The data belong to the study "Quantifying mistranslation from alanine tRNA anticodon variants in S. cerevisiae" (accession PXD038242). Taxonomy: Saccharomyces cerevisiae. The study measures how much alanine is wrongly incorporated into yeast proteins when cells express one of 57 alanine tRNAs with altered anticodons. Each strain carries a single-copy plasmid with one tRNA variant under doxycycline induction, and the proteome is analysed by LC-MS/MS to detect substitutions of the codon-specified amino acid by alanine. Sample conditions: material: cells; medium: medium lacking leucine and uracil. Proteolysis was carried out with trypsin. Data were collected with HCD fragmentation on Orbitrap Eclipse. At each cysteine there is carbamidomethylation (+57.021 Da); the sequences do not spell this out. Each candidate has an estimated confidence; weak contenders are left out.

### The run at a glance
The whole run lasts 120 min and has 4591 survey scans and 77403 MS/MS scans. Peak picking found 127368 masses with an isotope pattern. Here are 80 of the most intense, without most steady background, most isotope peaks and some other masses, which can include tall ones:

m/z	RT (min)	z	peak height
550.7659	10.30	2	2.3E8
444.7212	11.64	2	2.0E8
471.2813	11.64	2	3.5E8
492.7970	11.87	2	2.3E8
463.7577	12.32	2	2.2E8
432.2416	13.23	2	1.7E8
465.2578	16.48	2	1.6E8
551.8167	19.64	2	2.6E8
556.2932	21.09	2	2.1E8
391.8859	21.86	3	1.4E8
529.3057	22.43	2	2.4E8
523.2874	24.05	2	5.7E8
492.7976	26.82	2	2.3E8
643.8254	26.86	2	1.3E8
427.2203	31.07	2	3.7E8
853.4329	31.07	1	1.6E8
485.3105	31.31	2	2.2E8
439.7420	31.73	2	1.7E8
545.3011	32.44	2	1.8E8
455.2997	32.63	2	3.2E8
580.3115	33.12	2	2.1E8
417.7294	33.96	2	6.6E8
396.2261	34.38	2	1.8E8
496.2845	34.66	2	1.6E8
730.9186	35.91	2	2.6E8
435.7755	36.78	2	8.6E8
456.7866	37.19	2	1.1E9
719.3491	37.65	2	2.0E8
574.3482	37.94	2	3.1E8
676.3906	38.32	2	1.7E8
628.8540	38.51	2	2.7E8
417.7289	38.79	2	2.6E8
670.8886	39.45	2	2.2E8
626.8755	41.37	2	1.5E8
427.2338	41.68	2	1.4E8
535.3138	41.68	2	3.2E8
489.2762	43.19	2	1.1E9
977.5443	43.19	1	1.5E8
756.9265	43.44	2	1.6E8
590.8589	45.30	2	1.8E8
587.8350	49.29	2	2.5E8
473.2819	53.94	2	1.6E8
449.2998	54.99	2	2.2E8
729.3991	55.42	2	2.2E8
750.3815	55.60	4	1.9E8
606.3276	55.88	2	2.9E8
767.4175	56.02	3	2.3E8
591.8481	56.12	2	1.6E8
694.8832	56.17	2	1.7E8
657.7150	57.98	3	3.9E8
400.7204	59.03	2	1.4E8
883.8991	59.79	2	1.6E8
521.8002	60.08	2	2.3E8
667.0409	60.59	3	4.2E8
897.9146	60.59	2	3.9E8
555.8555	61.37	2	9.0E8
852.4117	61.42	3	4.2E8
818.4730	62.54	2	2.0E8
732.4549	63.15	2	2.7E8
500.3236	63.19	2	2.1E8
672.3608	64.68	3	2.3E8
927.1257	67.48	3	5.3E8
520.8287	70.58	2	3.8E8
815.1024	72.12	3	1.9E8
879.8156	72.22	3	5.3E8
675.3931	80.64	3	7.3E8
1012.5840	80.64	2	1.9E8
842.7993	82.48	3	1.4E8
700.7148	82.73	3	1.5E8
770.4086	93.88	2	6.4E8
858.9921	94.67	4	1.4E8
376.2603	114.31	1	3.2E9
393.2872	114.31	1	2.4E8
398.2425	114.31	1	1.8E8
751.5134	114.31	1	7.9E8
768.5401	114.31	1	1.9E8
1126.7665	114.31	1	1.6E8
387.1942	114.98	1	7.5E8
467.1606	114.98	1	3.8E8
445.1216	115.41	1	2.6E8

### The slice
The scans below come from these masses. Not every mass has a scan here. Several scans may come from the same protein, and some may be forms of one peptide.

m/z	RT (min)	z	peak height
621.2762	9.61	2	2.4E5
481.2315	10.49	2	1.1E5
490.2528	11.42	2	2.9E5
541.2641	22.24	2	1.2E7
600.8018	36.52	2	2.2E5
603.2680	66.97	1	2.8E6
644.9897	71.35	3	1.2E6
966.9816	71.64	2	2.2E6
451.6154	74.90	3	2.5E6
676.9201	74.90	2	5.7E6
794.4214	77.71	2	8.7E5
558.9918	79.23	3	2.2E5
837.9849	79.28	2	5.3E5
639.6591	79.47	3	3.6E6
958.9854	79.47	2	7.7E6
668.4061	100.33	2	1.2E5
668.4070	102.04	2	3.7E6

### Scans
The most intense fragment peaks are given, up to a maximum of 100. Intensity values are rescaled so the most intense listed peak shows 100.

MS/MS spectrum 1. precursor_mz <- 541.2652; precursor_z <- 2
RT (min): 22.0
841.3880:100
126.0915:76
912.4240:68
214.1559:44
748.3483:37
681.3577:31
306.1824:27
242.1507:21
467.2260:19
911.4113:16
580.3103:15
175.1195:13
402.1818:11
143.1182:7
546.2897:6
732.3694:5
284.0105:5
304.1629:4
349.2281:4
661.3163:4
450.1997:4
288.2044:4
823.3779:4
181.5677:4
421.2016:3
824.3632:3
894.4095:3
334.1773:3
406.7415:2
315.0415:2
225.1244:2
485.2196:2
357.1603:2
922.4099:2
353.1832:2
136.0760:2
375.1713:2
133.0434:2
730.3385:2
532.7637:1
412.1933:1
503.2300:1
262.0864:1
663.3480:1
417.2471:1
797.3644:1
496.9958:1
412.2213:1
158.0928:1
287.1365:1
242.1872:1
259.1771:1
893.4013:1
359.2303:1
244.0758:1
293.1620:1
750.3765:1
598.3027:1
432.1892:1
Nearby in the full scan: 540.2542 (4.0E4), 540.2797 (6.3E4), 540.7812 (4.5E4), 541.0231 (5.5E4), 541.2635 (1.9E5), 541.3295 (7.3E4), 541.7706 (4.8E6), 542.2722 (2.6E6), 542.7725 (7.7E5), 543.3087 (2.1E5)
Match: K(ac)YSDEELR (confidence 0.99)
From: V-type proton ATPase subunit H (VMA13, P41807)
Explained peaks:
ion	m/z
K(ac)-17 immonium	126.0915
Y immonium	136.0760
a1	143.1182
y1-17	158.0928
y1	175.1195
y2	288.2044
a2	306.1824
b2	334.1773
y3	417.2471
y4	546.2897
y5	661.3163
y6-18	730.3385
y6	748.3483
y7-18	893.4013
y7	911.4113

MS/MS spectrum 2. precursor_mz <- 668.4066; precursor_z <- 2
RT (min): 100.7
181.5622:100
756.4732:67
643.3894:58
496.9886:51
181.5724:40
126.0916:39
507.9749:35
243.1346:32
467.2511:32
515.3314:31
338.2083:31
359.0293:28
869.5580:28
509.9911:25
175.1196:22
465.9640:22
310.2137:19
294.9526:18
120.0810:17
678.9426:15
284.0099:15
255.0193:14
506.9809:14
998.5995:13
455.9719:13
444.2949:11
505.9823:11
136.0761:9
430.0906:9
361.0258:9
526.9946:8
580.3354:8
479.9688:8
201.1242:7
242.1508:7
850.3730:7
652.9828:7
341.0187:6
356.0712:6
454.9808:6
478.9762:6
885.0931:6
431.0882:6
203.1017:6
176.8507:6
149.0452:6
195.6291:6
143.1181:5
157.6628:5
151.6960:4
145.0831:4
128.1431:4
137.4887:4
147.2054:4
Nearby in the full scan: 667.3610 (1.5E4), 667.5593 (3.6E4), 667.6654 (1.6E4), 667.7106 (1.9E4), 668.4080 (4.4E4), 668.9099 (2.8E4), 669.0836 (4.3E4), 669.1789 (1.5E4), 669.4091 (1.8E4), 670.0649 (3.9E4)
Match: (pyro)-QLIELLQAK(ac)VR (confidence 0.99)
From: V-type proton ATPase subunit H (VMA13, P41807)
Explained peaks:
ion	m/z
K(ac)-17 immonium	126.0916
K(ac) immonium	143.1181
y1	175.1196
a3	310.2137
b3	338.2083
y3	444.2949
b4	467.2511
y4	515.3314
b5	580.3354
y5	643.3894
y6	756.4732
y7	869.5580
y8	998.5995

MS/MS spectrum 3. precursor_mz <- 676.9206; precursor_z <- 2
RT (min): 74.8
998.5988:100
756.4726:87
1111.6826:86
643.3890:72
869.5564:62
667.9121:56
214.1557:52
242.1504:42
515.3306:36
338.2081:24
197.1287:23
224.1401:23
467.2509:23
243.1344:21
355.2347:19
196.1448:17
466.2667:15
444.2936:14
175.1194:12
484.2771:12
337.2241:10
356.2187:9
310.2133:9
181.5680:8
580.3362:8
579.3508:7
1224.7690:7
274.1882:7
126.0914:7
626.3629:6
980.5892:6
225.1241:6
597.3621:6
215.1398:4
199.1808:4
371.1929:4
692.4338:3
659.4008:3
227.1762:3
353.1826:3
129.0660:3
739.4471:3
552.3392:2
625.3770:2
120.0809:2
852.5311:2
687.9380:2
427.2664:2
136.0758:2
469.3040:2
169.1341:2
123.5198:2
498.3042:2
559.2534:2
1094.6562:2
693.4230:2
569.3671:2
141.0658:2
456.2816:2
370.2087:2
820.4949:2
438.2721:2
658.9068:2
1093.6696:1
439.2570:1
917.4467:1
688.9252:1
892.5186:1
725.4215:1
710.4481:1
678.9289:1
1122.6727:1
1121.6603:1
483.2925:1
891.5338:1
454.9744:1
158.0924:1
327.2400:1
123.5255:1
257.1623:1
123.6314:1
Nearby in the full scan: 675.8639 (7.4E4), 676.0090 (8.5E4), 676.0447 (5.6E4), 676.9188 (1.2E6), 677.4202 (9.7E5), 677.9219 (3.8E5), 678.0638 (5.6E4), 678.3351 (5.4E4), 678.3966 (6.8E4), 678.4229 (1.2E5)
Against scan 2, the neutral mass is about 17.03 Da heavier. The peaks in common include that scan's y1, y3, y4, y5, y6, y7 and y8. Shifted by that mass: scan 2's b3 to 355.2347, b4 to 484.2771, b5 to 597.3621.
Match: QLIELLQAK(ac)VR (confidence 0.99)
From: V-type proton ATPase subunit H (VMA13, P41807)
Explained peaks:
ion	m/z
K(ac)-17 immonium	126.0914
y1-17	158.0924
y1	175.1194
LI-28 internal	199.1808
a2	214.1557
IE-28 internal	215.1398
b2-18	224.1401
b2-17	225.1241
LI internal	227.1762
b2	242.1504
IE internal	243.1344
y2-17	257.1623
y2	274.1882
a3	327.2400
b3-18	337.2241
b3-17	338.2081
b3	355.2347
LIE internal	356.2187
QAK(ac) internal	370.2087
y3-17	427.2664
y3	444.2936
a4	456.2816
b4-18	466.2667
b4-17	467.2509
LIEL internal	469.3040
LQAK(ac) internal	483.2925
b4	484.2771
y4-17	498.3042
y4	515.3306
a5	569.3671
b5-18	579.3508
b5-17	580.3362
b5	597.3621
y5-17	626.3629
y5	643.3890
parent-18^2	667.9121
b6-18	692.4338
b6-17	693.4230
b6	710.4481
y6-17	739.4471
y6	756.4726
b7-18	820.4949
y7-17	852.5311
y7	869.5564
b8-18	891.5338
b8-17	892.5186
y8-18	980.5892
y8	998.5988
y9-18	1093.6696
y9-17	1094.6562
y9	1111.6826
y10	1224.7690

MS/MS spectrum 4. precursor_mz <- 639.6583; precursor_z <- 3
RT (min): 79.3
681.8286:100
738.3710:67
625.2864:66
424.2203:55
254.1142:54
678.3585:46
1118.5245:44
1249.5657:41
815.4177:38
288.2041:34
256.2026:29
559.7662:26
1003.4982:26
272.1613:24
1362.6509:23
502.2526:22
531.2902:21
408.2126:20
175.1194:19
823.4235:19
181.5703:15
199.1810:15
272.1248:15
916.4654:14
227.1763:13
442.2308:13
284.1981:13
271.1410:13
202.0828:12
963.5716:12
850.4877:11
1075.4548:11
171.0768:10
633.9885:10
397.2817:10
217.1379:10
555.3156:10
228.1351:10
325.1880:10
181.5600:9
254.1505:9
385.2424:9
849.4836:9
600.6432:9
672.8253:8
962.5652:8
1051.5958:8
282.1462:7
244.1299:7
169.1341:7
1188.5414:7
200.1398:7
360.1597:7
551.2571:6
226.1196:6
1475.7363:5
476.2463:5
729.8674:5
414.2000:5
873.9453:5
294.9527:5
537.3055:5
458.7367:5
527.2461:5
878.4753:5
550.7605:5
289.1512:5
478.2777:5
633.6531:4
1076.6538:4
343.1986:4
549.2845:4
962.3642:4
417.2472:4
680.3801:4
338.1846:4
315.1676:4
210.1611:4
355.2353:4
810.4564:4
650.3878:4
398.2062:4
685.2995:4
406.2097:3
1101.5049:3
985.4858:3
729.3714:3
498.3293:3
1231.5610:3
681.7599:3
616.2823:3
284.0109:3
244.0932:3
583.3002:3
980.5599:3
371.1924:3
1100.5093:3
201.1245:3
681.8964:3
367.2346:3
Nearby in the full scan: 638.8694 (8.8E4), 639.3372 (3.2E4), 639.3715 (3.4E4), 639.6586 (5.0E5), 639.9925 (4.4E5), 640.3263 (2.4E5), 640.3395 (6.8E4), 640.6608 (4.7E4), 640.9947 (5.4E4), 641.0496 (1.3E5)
Match: (ac)-GATK(ac)ILMDSTHFNEIR (confidence 0.99)
From: V-type proton ATPase subunit H (VMA13, P41807)
Explained peaks:
ion	m/z
b2	171.0768
y1	175.1194
IL-28 internal	199.1810
IL internal	227.1763
NE internal	244.0932
a3	244.1299
b3-18	254.1142
TK(ac)-18 internal	254.1505
K(ac)I-28 internal	256.2026
b3	272.1248
TK(ac) internal	272.1613
K(ac)I internal	284.1981
y2	288.2041
ATK(ac)-18 internal	325.1880
ATK(ac) internal	343.1986
LMD internal	360.1597
TK(ac)I-18 internal	367.2346
TK(ac)I internal	385.2424
K(ac)IL internal	397.2817
y6^2	408.2126
y3	417.2472
b4-18	424.2203
b4	442.2308
y7^2	458.7367
TK(ac)IL internal	498.3293
y8^2	502.2526
y4	531.2902
b5-18	537.3055
y13^3	549.2845
y9-18^2	550.7605
y9-17^2	551.2571
b5	555.3156
y9^2	559.7662
y10-18^2	616.2823
y10^2	625.2864
parent-18^3	633.6531
parent-17^3	633.9885
b6-18	650.3878
y11-18^2	672.8253
y5	678.3585
y11^2	681.8286
y12-18^2	729.3714
y12-18^2 isotope	729.8674
y12^2	738.3710
y6	815.4177
y13^2	823.4235
y14^2	873.9453
y7	916.4654
y8-18	985.4858
y8	1003.4982
y9-18	1100.5093
y9-17	1101.5049
y9	1118.5245
y10-18	1231.5610
y10	1249.5657
y11	1362.6509
y12	1475.7363

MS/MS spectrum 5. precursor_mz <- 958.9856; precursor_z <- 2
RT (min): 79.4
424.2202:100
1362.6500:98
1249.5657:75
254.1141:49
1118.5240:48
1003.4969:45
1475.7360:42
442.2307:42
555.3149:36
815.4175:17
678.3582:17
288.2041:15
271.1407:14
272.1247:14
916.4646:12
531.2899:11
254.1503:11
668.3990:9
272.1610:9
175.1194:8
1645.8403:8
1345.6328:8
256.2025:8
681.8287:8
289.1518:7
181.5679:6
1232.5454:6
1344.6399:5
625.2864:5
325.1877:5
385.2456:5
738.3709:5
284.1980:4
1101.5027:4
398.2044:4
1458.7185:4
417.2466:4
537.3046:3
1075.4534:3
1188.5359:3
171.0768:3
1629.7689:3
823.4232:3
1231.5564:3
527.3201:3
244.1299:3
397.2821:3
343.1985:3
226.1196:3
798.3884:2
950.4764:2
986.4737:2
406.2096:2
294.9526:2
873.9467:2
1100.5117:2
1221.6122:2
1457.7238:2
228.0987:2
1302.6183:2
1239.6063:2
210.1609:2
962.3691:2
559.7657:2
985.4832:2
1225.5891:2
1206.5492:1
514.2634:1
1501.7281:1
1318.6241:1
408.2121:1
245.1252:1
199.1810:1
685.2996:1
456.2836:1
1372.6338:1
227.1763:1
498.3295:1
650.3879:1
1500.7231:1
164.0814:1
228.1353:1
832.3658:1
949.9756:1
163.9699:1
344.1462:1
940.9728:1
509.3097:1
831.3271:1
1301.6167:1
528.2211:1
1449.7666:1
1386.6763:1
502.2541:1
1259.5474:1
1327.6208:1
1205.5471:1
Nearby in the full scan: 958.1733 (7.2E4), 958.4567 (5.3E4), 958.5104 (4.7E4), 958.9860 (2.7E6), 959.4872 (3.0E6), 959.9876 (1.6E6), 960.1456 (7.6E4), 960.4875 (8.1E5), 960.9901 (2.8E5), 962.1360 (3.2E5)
Same neutral mass as scan 4, at another charge and at about the same time. The peaks in common include scan 4's y10, y10^2, y11, y11^2, y12, y12^2, y13^2 and y14^2.
Match: (ac)-GATK(ac)ILMDSTHFNEIR (confidence 0.99)
From: V-type proton ATPase subunit H (VMA13, P41807)
Explained peaks:
ion	m/z
b2	171.0768
y1	175.1194
IL-28 internal	199.1810
IL internal	227.1763
a3	244.1299
b3-18	254.1141
TK(ac)-18 internal	254.1503
K(ac)I-28 internal	256.2025
b3	272.1247
TK(ac) internal	272.1610
K(ac)I internal	284.1980
y2	288.2041
ATK(ac)-18 internal	325.1877
ATK(ac) internal	343.1985
TK(ac)I internal	385.2456
K(ac)IL internal	397.2821
y3	417.2466
b4-18	424.2202
b4	442.2307
ATK(ac)I internal	456.2836
TK(ac)IL internal	498.3295
y8^2	502.2541
y4-17	514.2634
a5	527.3201
HFNE internal	528.2211
y4	531.2899
b5-18	537.3046
b5	555.3149
y9^2	559.7657
y10^2	625.2864
b6-18	650.3879
b6	668.3990
y5	678.3582
y11^2	681.8287
y12^2	738.3709
y6-17	798.3884
y6	815.4175
y13^2	823.4232
y14^2	873.9467
y7	916.4646
parent-18^2	949.9756
parent-17^2	950.4764
y8-18	985.4832
y8-17	986.4737
y8	1003.4969
y9-18	1100.5117
y9-17	1101.5027
y9	1118.5240
y10-18	1231.5564
y10-17	1232.5454
b11	1239.6063
y10	1249.5657
y11-18	1344.6399
y11-17	1345.6328
y11	1362.6500
b12	1386.6763
y12-18	1457.7238
y12-17	1458.7185
y12	1475.7360
b13	1500.7231
b13 isotope	1501.7281
b14	1629.7689
y13	1645.8403

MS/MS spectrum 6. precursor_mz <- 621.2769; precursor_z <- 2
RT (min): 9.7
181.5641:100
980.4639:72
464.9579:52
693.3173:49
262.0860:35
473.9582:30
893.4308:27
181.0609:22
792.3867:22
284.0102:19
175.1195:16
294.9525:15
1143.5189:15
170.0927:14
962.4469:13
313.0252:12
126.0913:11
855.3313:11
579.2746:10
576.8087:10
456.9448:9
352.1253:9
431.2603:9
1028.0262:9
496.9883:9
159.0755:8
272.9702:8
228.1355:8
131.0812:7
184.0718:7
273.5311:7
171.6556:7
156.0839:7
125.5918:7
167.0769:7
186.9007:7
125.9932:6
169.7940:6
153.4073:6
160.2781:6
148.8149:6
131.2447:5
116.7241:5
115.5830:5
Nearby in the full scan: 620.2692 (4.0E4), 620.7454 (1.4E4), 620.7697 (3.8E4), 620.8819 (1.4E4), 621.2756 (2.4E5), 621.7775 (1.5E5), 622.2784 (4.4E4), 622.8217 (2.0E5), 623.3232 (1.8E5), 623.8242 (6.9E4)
Match: NM(ox)STVNSTESR (confidence 0.99)
From: Protein ERP2 (ERP2, P39704)
Explained peaks:
ion	m/z
y1	175.1195
b2	262.0860
y5	579.2746
y6	693.3173
y7	792.3867
y8	893.4308
y9-18	962.4469
y9	980.4639

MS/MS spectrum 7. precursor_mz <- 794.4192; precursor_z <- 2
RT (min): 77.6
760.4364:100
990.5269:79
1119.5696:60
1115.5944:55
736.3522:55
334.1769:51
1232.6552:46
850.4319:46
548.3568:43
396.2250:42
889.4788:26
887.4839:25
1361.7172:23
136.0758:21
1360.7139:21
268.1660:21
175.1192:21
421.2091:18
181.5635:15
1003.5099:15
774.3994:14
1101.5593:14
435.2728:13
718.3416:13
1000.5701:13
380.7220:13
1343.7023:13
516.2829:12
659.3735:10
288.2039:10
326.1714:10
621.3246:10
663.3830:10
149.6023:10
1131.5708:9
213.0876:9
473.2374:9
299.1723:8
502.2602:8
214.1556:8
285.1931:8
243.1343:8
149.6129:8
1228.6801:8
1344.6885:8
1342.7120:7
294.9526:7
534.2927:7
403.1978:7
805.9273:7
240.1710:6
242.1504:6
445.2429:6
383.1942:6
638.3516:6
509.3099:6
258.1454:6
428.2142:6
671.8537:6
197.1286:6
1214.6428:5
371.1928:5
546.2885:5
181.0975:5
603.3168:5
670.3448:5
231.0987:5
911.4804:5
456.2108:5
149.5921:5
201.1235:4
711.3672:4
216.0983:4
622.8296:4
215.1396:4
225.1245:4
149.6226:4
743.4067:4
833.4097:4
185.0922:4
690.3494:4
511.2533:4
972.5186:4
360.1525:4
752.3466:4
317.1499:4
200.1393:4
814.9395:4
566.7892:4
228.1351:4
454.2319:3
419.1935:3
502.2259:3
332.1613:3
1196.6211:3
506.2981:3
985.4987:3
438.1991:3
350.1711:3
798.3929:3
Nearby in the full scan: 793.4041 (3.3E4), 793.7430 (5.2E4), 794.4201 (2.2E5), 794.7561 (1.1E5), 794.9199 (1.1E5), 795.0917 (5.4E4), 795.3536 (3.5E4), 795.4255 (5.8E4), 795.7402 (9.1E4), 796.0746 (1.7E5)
Match: GSTNIDILDLEELR (confidence 0.90)
From: Pre-mRNA-splicing factor CLF1 (CLF1, Q12309)
Explained peaks:
ion	m/z
y1	175.1192
y2	288.2039
b4	360.1525
a5	445.2429
b5-17	456.2108
b5	473.2374
y4	546.2885
y5	659.3735
y6	774.3994
y7	887.4839
y8	1000.5701
y9	1115.5944
y10	1228.6801
y11	1342.7120

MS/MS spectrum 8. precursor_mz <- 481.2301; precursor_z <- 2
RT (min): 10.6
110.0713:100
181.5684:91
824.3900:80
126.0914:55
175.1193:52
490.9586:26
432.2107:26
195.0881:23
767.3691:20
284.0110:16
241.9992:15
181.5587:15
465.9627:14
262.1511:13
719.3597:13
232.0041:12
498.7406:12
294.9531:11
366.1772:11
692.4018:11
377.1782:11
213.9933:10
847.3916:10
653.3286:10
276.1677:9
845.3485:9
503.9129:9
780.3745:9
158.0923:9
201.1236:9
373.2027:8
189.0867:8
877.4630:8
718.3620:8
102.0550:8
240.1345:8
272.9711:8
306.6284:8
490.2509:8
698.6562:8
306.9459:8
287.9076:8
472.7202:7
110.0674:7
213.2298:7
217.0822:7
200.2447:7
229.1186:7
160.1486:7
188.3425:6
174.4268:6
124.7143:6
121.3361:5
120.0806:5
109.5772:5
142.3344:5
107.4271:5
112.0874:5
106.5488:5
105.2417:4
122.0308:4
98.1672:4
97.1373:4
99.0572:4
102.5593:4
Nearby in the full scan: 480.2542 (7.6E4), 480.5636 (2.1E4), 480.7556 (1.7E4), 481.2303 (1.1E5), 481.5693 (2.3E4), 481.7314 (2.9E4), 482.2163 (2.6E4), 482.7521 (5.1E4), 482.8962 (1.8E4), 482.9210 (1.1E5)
Match: HGNTEFTR (confidence 0.95)
From: Pre-mRNA-splicing factor CLF1 (CLF1, Q12309)
Explained peaks:
ion	m/z
E immonium	102.0550
H immonium	110.0713
R-17 immonium	112.0874
F immonium	120.0806
y1-17	158.0923
y1	175.1193
b2	195.0881
y2	276.1677
parent-17^2	472.7202
y5	653.3286
y6	767.3691
y7	824.3900

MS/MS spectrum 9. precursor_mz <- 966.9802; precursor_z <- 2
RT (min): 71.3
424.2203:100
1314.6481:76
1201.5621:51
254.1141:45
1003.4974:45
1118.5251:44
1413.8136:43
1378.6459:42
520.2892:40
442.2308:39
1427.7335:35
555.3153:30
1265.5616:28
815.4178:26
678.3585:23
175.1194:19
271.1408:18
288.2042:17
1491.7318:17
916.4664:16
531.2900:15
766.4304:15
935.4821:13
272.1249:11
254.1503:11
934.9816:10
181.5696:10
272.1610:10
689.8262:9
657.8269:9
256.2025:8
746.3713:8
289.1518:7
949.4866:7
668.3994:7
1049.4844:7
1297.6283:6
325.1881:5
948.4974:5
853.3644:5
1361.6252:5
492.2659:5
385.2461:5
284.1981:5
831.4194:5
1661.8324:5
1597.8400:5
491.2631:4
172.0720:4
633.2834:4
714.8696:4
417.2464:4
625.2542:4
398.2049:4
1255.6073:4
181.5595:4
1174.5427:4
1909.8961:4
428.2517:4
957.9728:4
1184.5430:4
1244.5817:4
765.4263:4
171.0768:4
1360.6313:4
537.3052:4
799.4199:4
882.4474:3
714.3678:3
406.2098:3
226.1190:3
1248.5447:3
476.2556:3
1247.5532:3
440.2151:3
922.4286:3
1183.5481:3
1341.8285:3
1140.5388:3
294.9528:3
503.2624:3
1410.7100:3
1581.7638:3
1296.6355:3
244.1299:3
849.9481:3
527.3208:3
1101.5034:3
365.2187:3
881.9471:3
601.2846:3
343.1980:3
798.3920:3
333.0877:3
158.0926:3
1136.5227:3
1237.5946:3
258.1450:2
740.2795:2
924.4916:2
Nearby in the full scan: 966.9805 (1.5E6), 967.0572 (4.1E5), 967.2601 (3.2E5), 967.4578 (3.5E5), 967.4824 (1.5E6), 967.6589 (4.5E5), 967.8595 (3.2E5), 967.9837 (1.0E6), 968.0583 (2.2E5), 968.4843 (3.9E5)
Against scan 5, the neutral mass is about 15.99 Da heavier. The peaks in common include scan 5's b6, y1, y2, y3, y4, y5, y7 and y8. Moved by the same mass, divided by the ion's charge: scan 5's b11 to 1255.6073, y10 to 1265.5616, y10^2 to 633.2834, y11 to 1378.6459, y11^2 to 689.8262.
Match: (ac)-GATK(ac)ILM(ox)DSTHFNEIR (confidence 0.99)
From: V-type proton ATPase subunit H (VMA13, P41807)
Explained peaks:
ion	m/z
y1-17	158.0926
b2	171.0768
y1	175.1194
a3	244.1299
b3-18	254.1141
TK(ac)-18 internal	254.1503
K(ac)I-28 internal	256.2025
b3	272.1249
TK(ac) internal	272.1610
K(ac)I internal	284.1981
y2	288.2042
ATK(ac)-18 internal	325.1881
ATK(ac) internal	343.1980
TK(ac)I internal	385.2461
y3	417.2464
b4-18	424.2203
b4	442.2308
a5	527.3208
y4	531.2900
b5-18	537.3052
b5	555.3153
y10-64^2	601.2846
y10^2	633.2834
y11-64^2	657.8269
b6	668.3994
y5	678.3585
y11^2	689.8262
y12-64^2	714.3678
y12-64^2 isotope	714.8696
y12^2	746.3713
y13-64^2	799.4199
y13^2	831.4194
y14-64^2	849.9481
y14^2	881.9471
y14^2 isotope	882.4474
y7	916.4664
parent-64^2	934.9816
parent-64^2 isotope	935.4821
parent-18^2	957.9728
y8	1003.4974
y10-64	1201.5621
b11-18	1237.5946
y10-18	1247.5532
y10-17	1248.5447
b11	1255.6073
y10	1265.5616
y11-64	1314.6481
y11-18	1360.6313
y11-17	1361.6252
y11	1378.6459
y12-64	1427.7335
y12	1491.7318
b14-64	1581.7638
y13-64	1597.8400
y13	1661.8324

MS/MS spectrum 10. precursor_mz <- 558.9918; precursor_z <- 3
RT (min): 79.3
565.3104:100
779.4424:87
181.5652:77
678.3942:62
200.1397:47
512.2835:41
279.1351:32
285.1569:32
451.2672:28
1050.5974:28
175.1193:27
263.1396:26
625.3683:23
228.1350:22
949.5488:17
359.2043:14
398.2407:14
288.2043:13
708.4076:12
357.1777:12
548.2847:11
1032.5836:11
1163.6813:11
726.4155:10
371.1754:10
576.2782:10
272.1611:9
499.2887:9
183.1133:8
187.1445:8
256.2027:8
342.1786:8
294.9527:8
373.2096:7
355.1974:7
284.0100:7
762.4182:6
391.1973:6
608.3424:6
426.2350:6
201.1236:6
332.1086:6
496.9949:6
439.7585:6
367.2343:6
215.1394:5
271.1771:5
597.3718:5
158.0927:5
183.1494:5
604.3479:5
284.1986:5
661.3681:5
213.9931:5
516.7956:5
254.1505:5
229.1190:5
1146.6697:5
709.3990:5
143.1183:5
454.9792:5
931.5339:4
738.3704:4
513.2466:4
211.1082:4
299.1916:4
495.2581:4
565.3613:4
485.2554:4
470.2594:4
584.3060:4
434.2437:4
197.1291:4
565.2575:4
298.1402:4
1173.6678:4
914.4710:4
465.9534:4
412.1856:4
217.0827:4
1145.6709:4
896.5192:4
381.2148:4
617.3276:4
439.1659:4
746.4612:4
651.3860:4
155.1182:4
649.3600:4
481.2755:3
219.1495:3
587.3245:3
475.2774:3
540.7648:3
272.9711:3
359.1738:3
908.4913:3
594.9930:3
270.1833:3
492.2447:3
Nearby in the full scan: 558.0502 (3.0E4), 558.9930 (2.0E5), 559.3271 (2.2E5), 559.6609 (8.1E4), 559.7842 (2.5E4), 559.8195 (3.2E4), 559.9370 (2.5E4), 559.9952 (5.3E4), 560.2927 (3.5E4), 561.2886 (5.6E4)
Match: NLNK(ac)ITK(ac)TLNYLR (confidence 0.90)
From: Protein ERP2 (ERP2, P39704)
Explained peaks:
ion	m/z
K(ac) immonium	143.1183
y1-17	158.0927
y1	175.1193
IT-28 internal	187.1445
IT-18 internal	197.1291
a2	200.1397
b2-17	211.1082
IT internal	215.1394
b2	228.1350
TK(ac)-18 internal	254.1505
K(ac)I-28 internal	256.2027
y2-17	271.1771
TK(ac) internal	272.1611
K(ac)I internal	284.1986
NK(ac) internal	285.1569
y2	288.2043
b3	342.1786
b6-17^2	355.1974
TK(ac)T internal	373.2096
LNY internal	391.1973
LNK(ac) internal	398.2407
y3-17	434.2437
b7-18^2	439.7585
y3	451.2672
y7^2	475.2774
TLNY internal	492.2447
b4-17	495.2581
b8^2	499.2887
b4	512.2835
y8-18^2	516.7956
y4-17	548.2847
y4	565.3104
a5	597.3718
b5-17	608.3424
b5	625.3683
y5-17	661.3681
y5	678.3942
b6-18	708.4076
b6	726.4155
y6-17	762.4182
y6	779.4424
b7	896.5192
y7-18	931.5339
y7	949.5488
y8-18	1032.5836
y8	1050.5974
y9-18	1145.6709
y9-18 isotope	1146.6697
y9	1163.6813

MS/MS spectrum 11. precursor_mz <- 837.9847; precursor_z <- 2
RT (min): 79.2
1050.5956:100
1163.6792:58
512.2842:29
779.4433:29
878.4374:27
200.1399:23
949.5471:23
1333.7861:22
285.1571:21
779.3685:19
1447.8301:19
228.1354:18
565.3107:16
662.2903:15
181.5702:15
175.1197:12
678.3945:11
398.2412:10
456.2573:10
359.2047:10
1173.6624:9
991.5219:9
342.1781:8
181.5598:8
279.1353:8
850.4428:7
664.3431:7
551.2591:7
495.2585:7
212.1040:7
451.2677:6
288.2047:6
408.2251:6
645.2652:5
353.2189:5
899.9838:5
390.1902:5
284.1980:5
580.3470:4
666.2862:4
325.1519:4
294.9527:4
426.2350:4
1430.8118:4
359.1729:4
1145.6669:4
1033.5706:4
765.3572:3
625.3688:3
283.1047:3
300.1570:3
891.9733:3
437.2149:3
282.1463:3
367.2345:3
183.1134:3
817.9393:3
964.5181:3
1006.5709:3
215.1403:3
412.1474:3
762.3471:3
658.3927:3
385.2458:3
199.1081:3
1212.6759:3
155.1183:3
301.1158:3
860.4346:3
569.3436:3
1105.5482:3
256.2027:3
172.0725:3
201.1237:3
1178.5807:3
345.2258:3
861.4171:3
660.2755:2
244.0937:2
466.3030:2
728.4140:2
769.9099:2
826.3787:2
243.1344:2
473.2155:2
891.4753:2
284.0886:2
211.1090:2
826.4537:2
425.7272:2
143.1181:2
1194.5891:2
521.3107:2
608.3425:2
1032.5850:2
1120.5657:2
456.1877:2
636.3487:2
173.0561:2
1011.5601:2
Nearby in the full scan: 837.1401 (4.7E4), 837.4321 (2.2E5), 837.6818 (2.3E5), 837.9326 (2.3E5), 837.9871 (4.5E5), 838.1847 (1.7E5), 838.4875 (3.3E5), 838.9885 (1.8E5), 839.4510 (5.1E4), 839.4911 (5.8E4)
Same neutral mass as scan 10, at another charge and at about the same time. The peaks in common include that scan's y2, y3, y4, y5, y6, y7, y8 and y9.
Match: NLNK(ac)ITK(ac)TLNYLR (confidence 0.90)
From: Protein ERP2 (ERP2, P39704)
Explained peaks:
ion	m/z
K(ac) immonium	143.1181
y1	175.1197
a2	200.1399
b2-17	211.1090
IT internal	215.1403
b2	228.1354
K(ac)I-28 internal	256.2027
K(ac)I internal	284.1980
NK(ac) internal	285.1571
y2	288.2047
b3-17	325.1519
b3	342.1781
K(ac)IT-18 internal	367.2345
K(ac)IT internal	385.2458
LNK(ac) internal	398.2412
y3	451.2677
b4-17	495.2585
b4	512.2842
y4	565.3107
b5-17	608.3425
b5	625.3688
y10-18^2	658.3927
y5	678.3945
y6	779.4433
y7	949.5471
y8-18	1032.5850
y8-17	1033.5706
y8	1050.5956
y9-18	1145.6669
y9	1163.6792
y10	1333.7861
y11-17	1430.8118
y11	1447.8301

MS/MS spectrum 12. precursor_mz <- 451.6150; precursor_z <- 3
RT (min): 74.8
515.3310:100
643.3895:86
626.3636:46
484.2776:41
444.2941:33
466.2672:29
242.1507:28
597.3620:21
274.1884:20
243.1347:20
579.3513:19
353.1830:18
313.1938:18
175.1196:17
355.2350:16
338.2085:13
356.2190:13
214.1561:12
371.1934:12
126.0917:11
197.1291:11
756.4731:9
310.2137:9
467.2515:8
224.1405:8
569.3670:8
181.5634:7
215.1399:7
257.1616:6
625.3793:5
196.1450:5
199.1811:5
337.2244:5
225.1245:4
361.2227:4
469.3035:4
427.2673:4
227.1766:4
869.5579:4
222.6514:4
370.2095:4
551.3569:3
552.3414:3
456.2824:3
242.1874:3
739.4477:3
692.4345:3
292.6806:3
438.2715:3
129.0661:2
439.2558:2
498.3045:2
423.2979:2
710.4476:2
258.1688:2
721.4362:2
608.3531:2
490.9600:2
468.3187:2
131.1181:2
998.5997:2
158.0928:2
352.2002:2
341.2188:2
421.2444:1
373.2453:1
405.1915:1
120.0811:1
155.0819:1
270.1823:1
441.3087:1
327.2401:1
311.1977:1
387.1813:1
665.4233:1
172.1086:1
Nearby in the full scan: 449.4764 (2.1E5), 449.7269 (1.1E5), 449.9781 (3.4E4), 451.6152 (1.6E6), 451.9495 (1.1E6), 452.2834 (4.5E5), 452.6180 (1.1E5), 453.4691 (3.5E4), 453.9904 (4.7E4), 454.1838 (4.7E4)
The same neutral mass as scan 3, at another charge and at about the same time. Recurring here: scan 3's y1, y2, y3, y4, y5, y6, y7 and y8.
Match: QLIELLQAK(ac)VR (confidence 0.99)
From: V-type proton ATPase subunit H (VMA13, P41807)
Explained peaks:
ion	m/z
K(ac)-17 immonium	126.0917
y1-17	158.0928
y1	175.1196
LI-28 internal	199.1811
a2	214.1561
IE-28 internal	215.1399
y3^2	222.6514
b2-18	224.1405
b2-17	225.1245
LI internal	227.1766
b2	242.1507
K(ac)V-28 internal	242.1874
IE internal	243.1347
y2-17	257.1616
y4^2	258.1688
K(ac)V internal	270.1823
y2	274.1884
a3	327.2401
b3-18	337.2244
b3-17	338.2085
AK(ac)V internal	341.2188
b3	355.2350
LIE internal	356.2190
QAK(ac) internal	370.2095
y3-17	427.2673
y3	444.2941
a4	456.2824
b4-18	466.2672
b4-17	467.2515
LIEL internal	469.3035
b4	484.2776
y4-17	498.3045
y4	515.3310
a5	569.3670
b5-18	579.3513
b5	597.3620
y5-17	626.3636
y5	643.3895
b6-18	692.4345
b6	710.4476
y6-17	739.4477
y6	756.4731
y7	869.5579
y8	998.5997

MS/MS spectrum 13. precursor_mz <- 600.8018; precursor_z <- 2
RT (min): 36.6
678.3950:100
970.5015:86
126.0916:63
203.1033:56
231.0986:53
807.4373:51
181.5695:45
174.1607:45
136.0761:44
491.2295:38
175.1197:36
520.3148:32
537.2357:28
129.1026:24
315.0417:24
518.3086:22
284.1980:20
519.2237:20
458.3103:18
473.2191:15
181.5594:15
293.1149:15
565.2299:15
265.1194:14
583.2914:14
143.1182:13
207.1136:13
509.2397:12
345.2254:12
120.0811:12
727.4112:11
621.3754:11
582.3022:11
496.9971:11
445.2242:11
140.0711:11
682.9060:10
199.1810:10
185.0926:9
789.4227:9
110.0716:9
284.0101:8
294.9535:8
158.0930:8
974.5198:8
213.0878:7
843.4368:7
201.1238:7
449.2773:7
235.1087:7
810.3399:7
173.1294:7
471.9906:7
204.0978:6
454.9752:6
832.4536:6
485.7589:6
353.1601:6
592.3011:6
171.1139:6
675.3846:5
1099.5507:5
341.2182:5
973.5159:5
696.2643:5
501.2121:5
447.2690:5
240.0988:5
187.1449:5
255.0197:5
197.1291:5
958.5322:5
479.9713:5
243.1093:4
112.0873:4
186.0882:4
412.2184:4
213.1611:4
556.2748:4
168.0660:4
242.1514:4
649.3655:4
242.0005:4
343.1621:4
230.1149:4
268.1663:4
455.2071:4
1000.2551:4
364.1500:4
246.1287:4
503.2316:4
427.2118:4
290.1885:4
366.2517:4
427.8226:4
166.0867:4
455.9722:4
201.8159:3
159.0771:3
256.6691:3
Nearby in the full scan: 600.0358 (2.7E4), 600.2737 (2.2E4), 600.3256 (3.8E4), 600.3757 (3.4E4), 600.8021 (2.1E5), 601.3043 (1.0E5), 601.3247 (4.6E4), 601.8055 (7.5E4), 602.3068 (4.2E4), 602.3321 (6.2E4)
Match: TEYEGYLK(ac)R (confidence 0.99)
From: Pre-mRNA-splicing factor CLF1 (CLF1, Q12309)
Explained peaks:
ion	m/z
R-17 immonium	112.0873
K(ac)-17 immonium	126.0916
Y immonium	136.0761
K(ac) immonium	143.1182
y1-17	158.0930
y1	175.1197
a2	203.1033
b2-18	213.0878
b2	231.0986
y2	345.2254
y3	458.3103
y7^2	485.7589
y4	621.3754
y5	678.3950
y6-18	789.4227
y6	807.4373
y7	970.5015
y8	1099.5507

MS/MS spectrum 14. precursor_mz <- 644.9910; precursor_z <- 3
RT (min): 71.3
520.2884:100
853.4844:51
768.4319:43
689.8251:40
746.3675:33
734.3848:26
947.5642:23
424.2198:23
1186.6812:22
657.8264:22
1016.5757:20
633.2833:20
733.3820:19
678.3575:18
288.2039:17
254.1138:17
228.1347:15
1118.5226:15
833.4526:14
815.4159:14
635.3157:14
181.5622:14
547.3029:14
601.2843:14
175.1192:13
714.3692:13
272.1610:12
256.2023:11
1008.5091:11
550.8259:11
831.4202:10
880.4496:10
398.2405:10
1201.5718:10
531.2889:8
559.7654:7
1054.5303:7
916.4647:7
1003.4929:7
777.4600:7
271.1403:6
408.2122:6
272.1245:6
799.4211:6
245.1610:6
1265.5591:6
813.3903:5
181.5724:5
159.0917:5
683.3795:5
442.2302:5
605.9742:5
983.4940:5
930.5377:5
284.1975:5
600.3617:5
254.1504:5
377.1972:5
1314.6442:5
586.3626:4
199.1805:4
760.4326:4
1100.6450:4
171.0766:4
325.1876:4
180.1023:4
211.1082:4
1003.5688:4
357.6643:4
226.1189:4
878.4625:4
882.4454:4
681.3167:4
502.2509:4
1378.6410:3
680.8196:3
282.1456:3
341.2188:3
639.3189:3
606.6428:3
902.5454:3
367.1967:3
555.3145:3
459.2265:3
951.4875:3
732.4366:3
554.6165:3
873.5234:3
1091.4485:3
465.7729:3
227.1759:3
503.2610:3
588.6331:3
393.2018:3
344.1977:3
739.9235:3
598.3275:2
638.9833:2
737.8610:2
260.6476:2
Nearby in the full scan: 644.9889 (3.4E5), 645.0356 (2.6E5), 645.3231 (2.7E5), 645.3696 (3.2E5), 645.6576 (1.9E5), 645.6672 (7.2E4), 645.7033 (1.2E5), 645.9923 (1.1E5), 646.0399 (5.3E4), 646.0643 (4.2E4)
Same neutral mass as scan 9, at another charge and at about the same time. The peaks in common include scan 9's y7, y8, y10, y10^2, y11, y11^2, y12^2 and y13^2.
Match: (ac)-GATK(ac)ILM(ox)DSTHFNEIR (confidence 0.99)
From: V-type proton ATPase subunit H (VMA13, P41807)
Explained peaks:
ion	m/z
b2	171.0766
y1	175.1192
b3-18	254.1138
b3	272.1245
y2	288.2039
b4-18	424.2198
b4	442.2302
y8^2	502.2509
y4	531.2889
y13^3	554.6165
b5	555.3145
y10-64^2	601.2843
y10^2	633.2833
parent-18^3	638.9833
parent-17^3	639.3189
y11-64^2	657.8264
y5	678.3575
y11-18^2	680.8196
y11-17^2	681.3167
y11^2	689.8251
y12-64^2	714.3692
y12-17^2	737.8610
y12^2	746.3675
y13-64^2	799.4211
y6	815.4159
y13^2	831.4202
y7	916.4647
y8	1003.4929
y10	1265.5591
y11-64	1314.6442
y11	1378.6410

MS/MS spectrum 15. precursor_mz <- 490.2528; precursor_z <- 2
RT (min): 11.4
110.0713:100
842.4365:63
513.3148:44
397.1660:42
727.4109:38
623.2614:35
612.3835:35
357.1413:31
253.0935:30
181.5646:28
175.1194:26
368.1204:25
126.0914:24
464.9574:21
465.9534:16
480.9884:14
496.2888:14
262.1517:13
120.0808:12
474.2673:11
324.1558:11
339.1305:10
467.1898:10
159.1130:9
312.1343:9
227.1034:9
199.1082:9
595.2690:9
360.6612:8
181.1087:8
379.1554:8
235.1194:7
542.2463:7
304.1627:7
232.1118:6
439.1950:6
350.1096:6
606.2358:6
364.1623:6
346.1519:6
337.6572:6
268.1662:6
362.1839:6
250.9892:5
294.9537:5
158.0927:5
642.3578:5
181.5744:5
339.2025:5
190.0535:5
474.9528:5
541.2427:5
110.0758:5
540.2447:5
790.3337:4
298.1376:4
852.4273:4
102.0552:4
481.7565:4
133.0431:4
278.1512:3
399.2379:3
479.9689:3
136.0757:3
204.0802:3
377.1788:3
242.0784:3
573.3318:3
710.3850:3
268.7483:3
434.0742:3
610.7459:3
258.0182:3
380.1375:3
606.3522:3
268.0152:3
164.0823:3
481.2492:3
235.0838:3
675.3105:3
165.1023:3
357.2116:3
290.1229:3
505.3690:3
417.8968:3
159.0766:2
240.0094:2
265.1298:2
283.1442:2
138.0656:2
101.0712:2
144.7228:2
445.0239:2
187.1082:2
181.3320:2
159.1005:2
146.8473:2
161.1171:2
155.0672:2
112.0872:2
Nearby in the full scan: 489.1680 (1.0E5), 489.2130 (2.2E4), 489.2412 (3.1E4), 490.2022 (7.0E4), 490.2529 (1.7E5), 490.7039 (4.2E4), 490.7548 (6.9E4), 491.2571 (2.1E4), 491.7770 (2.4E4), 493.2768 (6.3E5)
Match: HDDVPK(ac)AR (confidence 0.99)
From: Pre-mRNA-splicing factor CLF1 (CLF1, Q12309)
Explained peaks:
ion	m/z
H immonium	110.0713
R-17 immonium	112.0872
K(ac)-17 immonium	126.0914
y1-17	158.0927
y1	175.1194
b2-18	235.0838
b2	253.0935
PK(ac) internal	268.1662
PK(ac)A internal	339.2025
b3-18	350.1096
b3	368.1204
y3-17	399.2379
a4	439.1950
b4	467.1898
parent-18^2	481.2492
y4-17	496.2888
y4	513.3148
y5	612.3835
y6-17	710.3850
y6	727.4109
y7	842.4365

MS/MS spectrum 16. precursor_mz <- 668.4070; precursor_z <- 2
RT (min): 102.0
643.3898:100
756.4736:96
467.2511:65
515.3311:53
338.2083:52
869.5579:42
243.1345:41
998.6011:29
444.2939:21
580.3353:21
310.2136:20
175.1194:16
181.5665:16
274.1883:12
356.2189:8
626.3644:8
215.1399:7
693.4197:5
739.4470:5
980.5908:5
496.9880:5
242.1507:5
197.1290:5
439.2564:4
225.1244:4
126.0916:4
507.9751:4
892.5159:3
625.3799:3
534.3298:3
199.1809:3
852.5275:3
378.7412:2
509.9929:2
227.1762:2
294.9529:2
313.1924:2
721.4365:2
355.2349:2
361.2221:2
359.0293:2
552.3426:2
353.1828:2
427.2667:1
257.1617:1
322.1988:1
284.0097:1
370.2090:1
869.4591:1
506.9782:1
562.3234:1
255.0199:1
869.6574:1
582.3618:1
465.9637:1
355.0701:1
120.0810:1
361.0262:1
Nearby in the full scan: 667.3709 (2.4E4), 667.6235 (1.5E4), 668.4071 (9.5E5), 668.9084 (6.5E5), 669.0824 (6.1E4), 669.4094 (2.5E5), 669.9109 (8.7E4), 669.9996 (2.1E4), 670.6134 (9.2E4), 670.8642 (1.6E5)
Same precursor as scan 2. The peaks in common include scan 2's b5, y1, y3, y4, y5, y6, y7 and y8.
Match: (pyro)-QLIELLQAK(ac)VR (confidence 0.99)
From: V-type proton ATPase subunit H (VMA13, P41807)
Explained peaks:
ion	m/z
K(ac)-17 immonium	126.0916
y1	175.1194
a2	197.1290
LI-28 internal	199.1809
IE-28 internal	215.1399
b2	225.1244
LI internal	227.1762
LQ internal	242.1507
IE internal	243.1345
y2-17	257.1617
y2	274.1883
a3	310.2136
y5^2	322.1988
b3	338.2083
LLQ internal	355.2349
LIE internal	356.2189
QAK(ac) internal	370.2090
y6^2	378.7412
y3-17	427.2667
a4	439.2564
y3	444.2939
b4	467.2511
y4	515.3311
a5	552.3426
b5-18	562.3234
b5	580.3353
y5-17	626.3644
y5	643.3898
b6	693.4197
y6-17	739.4470
y6	756.4736
y7-17	852.5275
y7	869.5579
b8	892.5159
y8-18	980.5908
y8	998.6011

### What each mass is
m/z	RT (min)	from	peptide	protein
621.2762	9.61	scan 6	NM(ox)STVNSTESR	ERP2
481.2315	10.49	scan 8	HGNTEFTR	CLF1
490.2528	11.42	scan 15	HDDVPK(ac)AR	CLF1
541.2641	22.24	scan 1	K(ac)YSDEELR	VMA13
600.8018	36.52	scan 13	TEYEGYLK(ac)R	CLF1
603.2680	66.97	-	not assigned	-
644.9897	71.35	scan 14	(ac)-GATK(ac)ILM(ox)DSTHFNEIR	VMA13
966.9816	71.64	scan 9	(ac)-GATK(ac)ILM(ox)DSTHFNEIR	VMA13
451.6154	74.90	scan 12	QLIELLQAK(ac)VR	VMA13
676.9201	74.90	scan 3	QLIELLQAK(ac)VR	VMA13
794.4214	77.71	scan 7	GSTNIDILDLEELR	CLF1
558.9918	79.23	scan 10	NLNK(ac)ITK(ac)TLNYLR	ERP2
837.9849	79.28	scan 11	NLNK(ac)ITK(ac)TLNYLR	ERP2
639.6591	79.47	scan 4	(ac)-GATK(ac)ILMDSTHFNEIR	VMA13
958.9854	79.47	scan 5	(ac)-GATK(ac)ILMDSTHFNEIR	VMA13
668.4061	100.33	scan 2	(pyro)-QLIELLQAK(ac)VR	VMA13
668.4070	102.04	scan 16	(pyro)-QLIELLQAK(ac)VR	VMA13

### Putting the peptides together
- Scans 1, 2, 3, 4, 5, 9, 12, 14 and 16: 3 peptides of V-type proton ATPase subunit H (VMA13, P41807). These scans cover residues 2-17, 329-336 and 397-407 of its 478 residues.
- Scans 6, 10 and 11: 2 peptides of Protein ERP2 (ERP2, P39704). These scans cover residues 152-164 and 170-180 of its 215 residues.
- Scans 7, 8, 13 and 15: 4 peptides of Pre-mRNA-splicing factor CLF1 (CLF1, Q12309). These scans cover residues 31-44, 52-60, 212-219 and 417-424 of its 687 residues.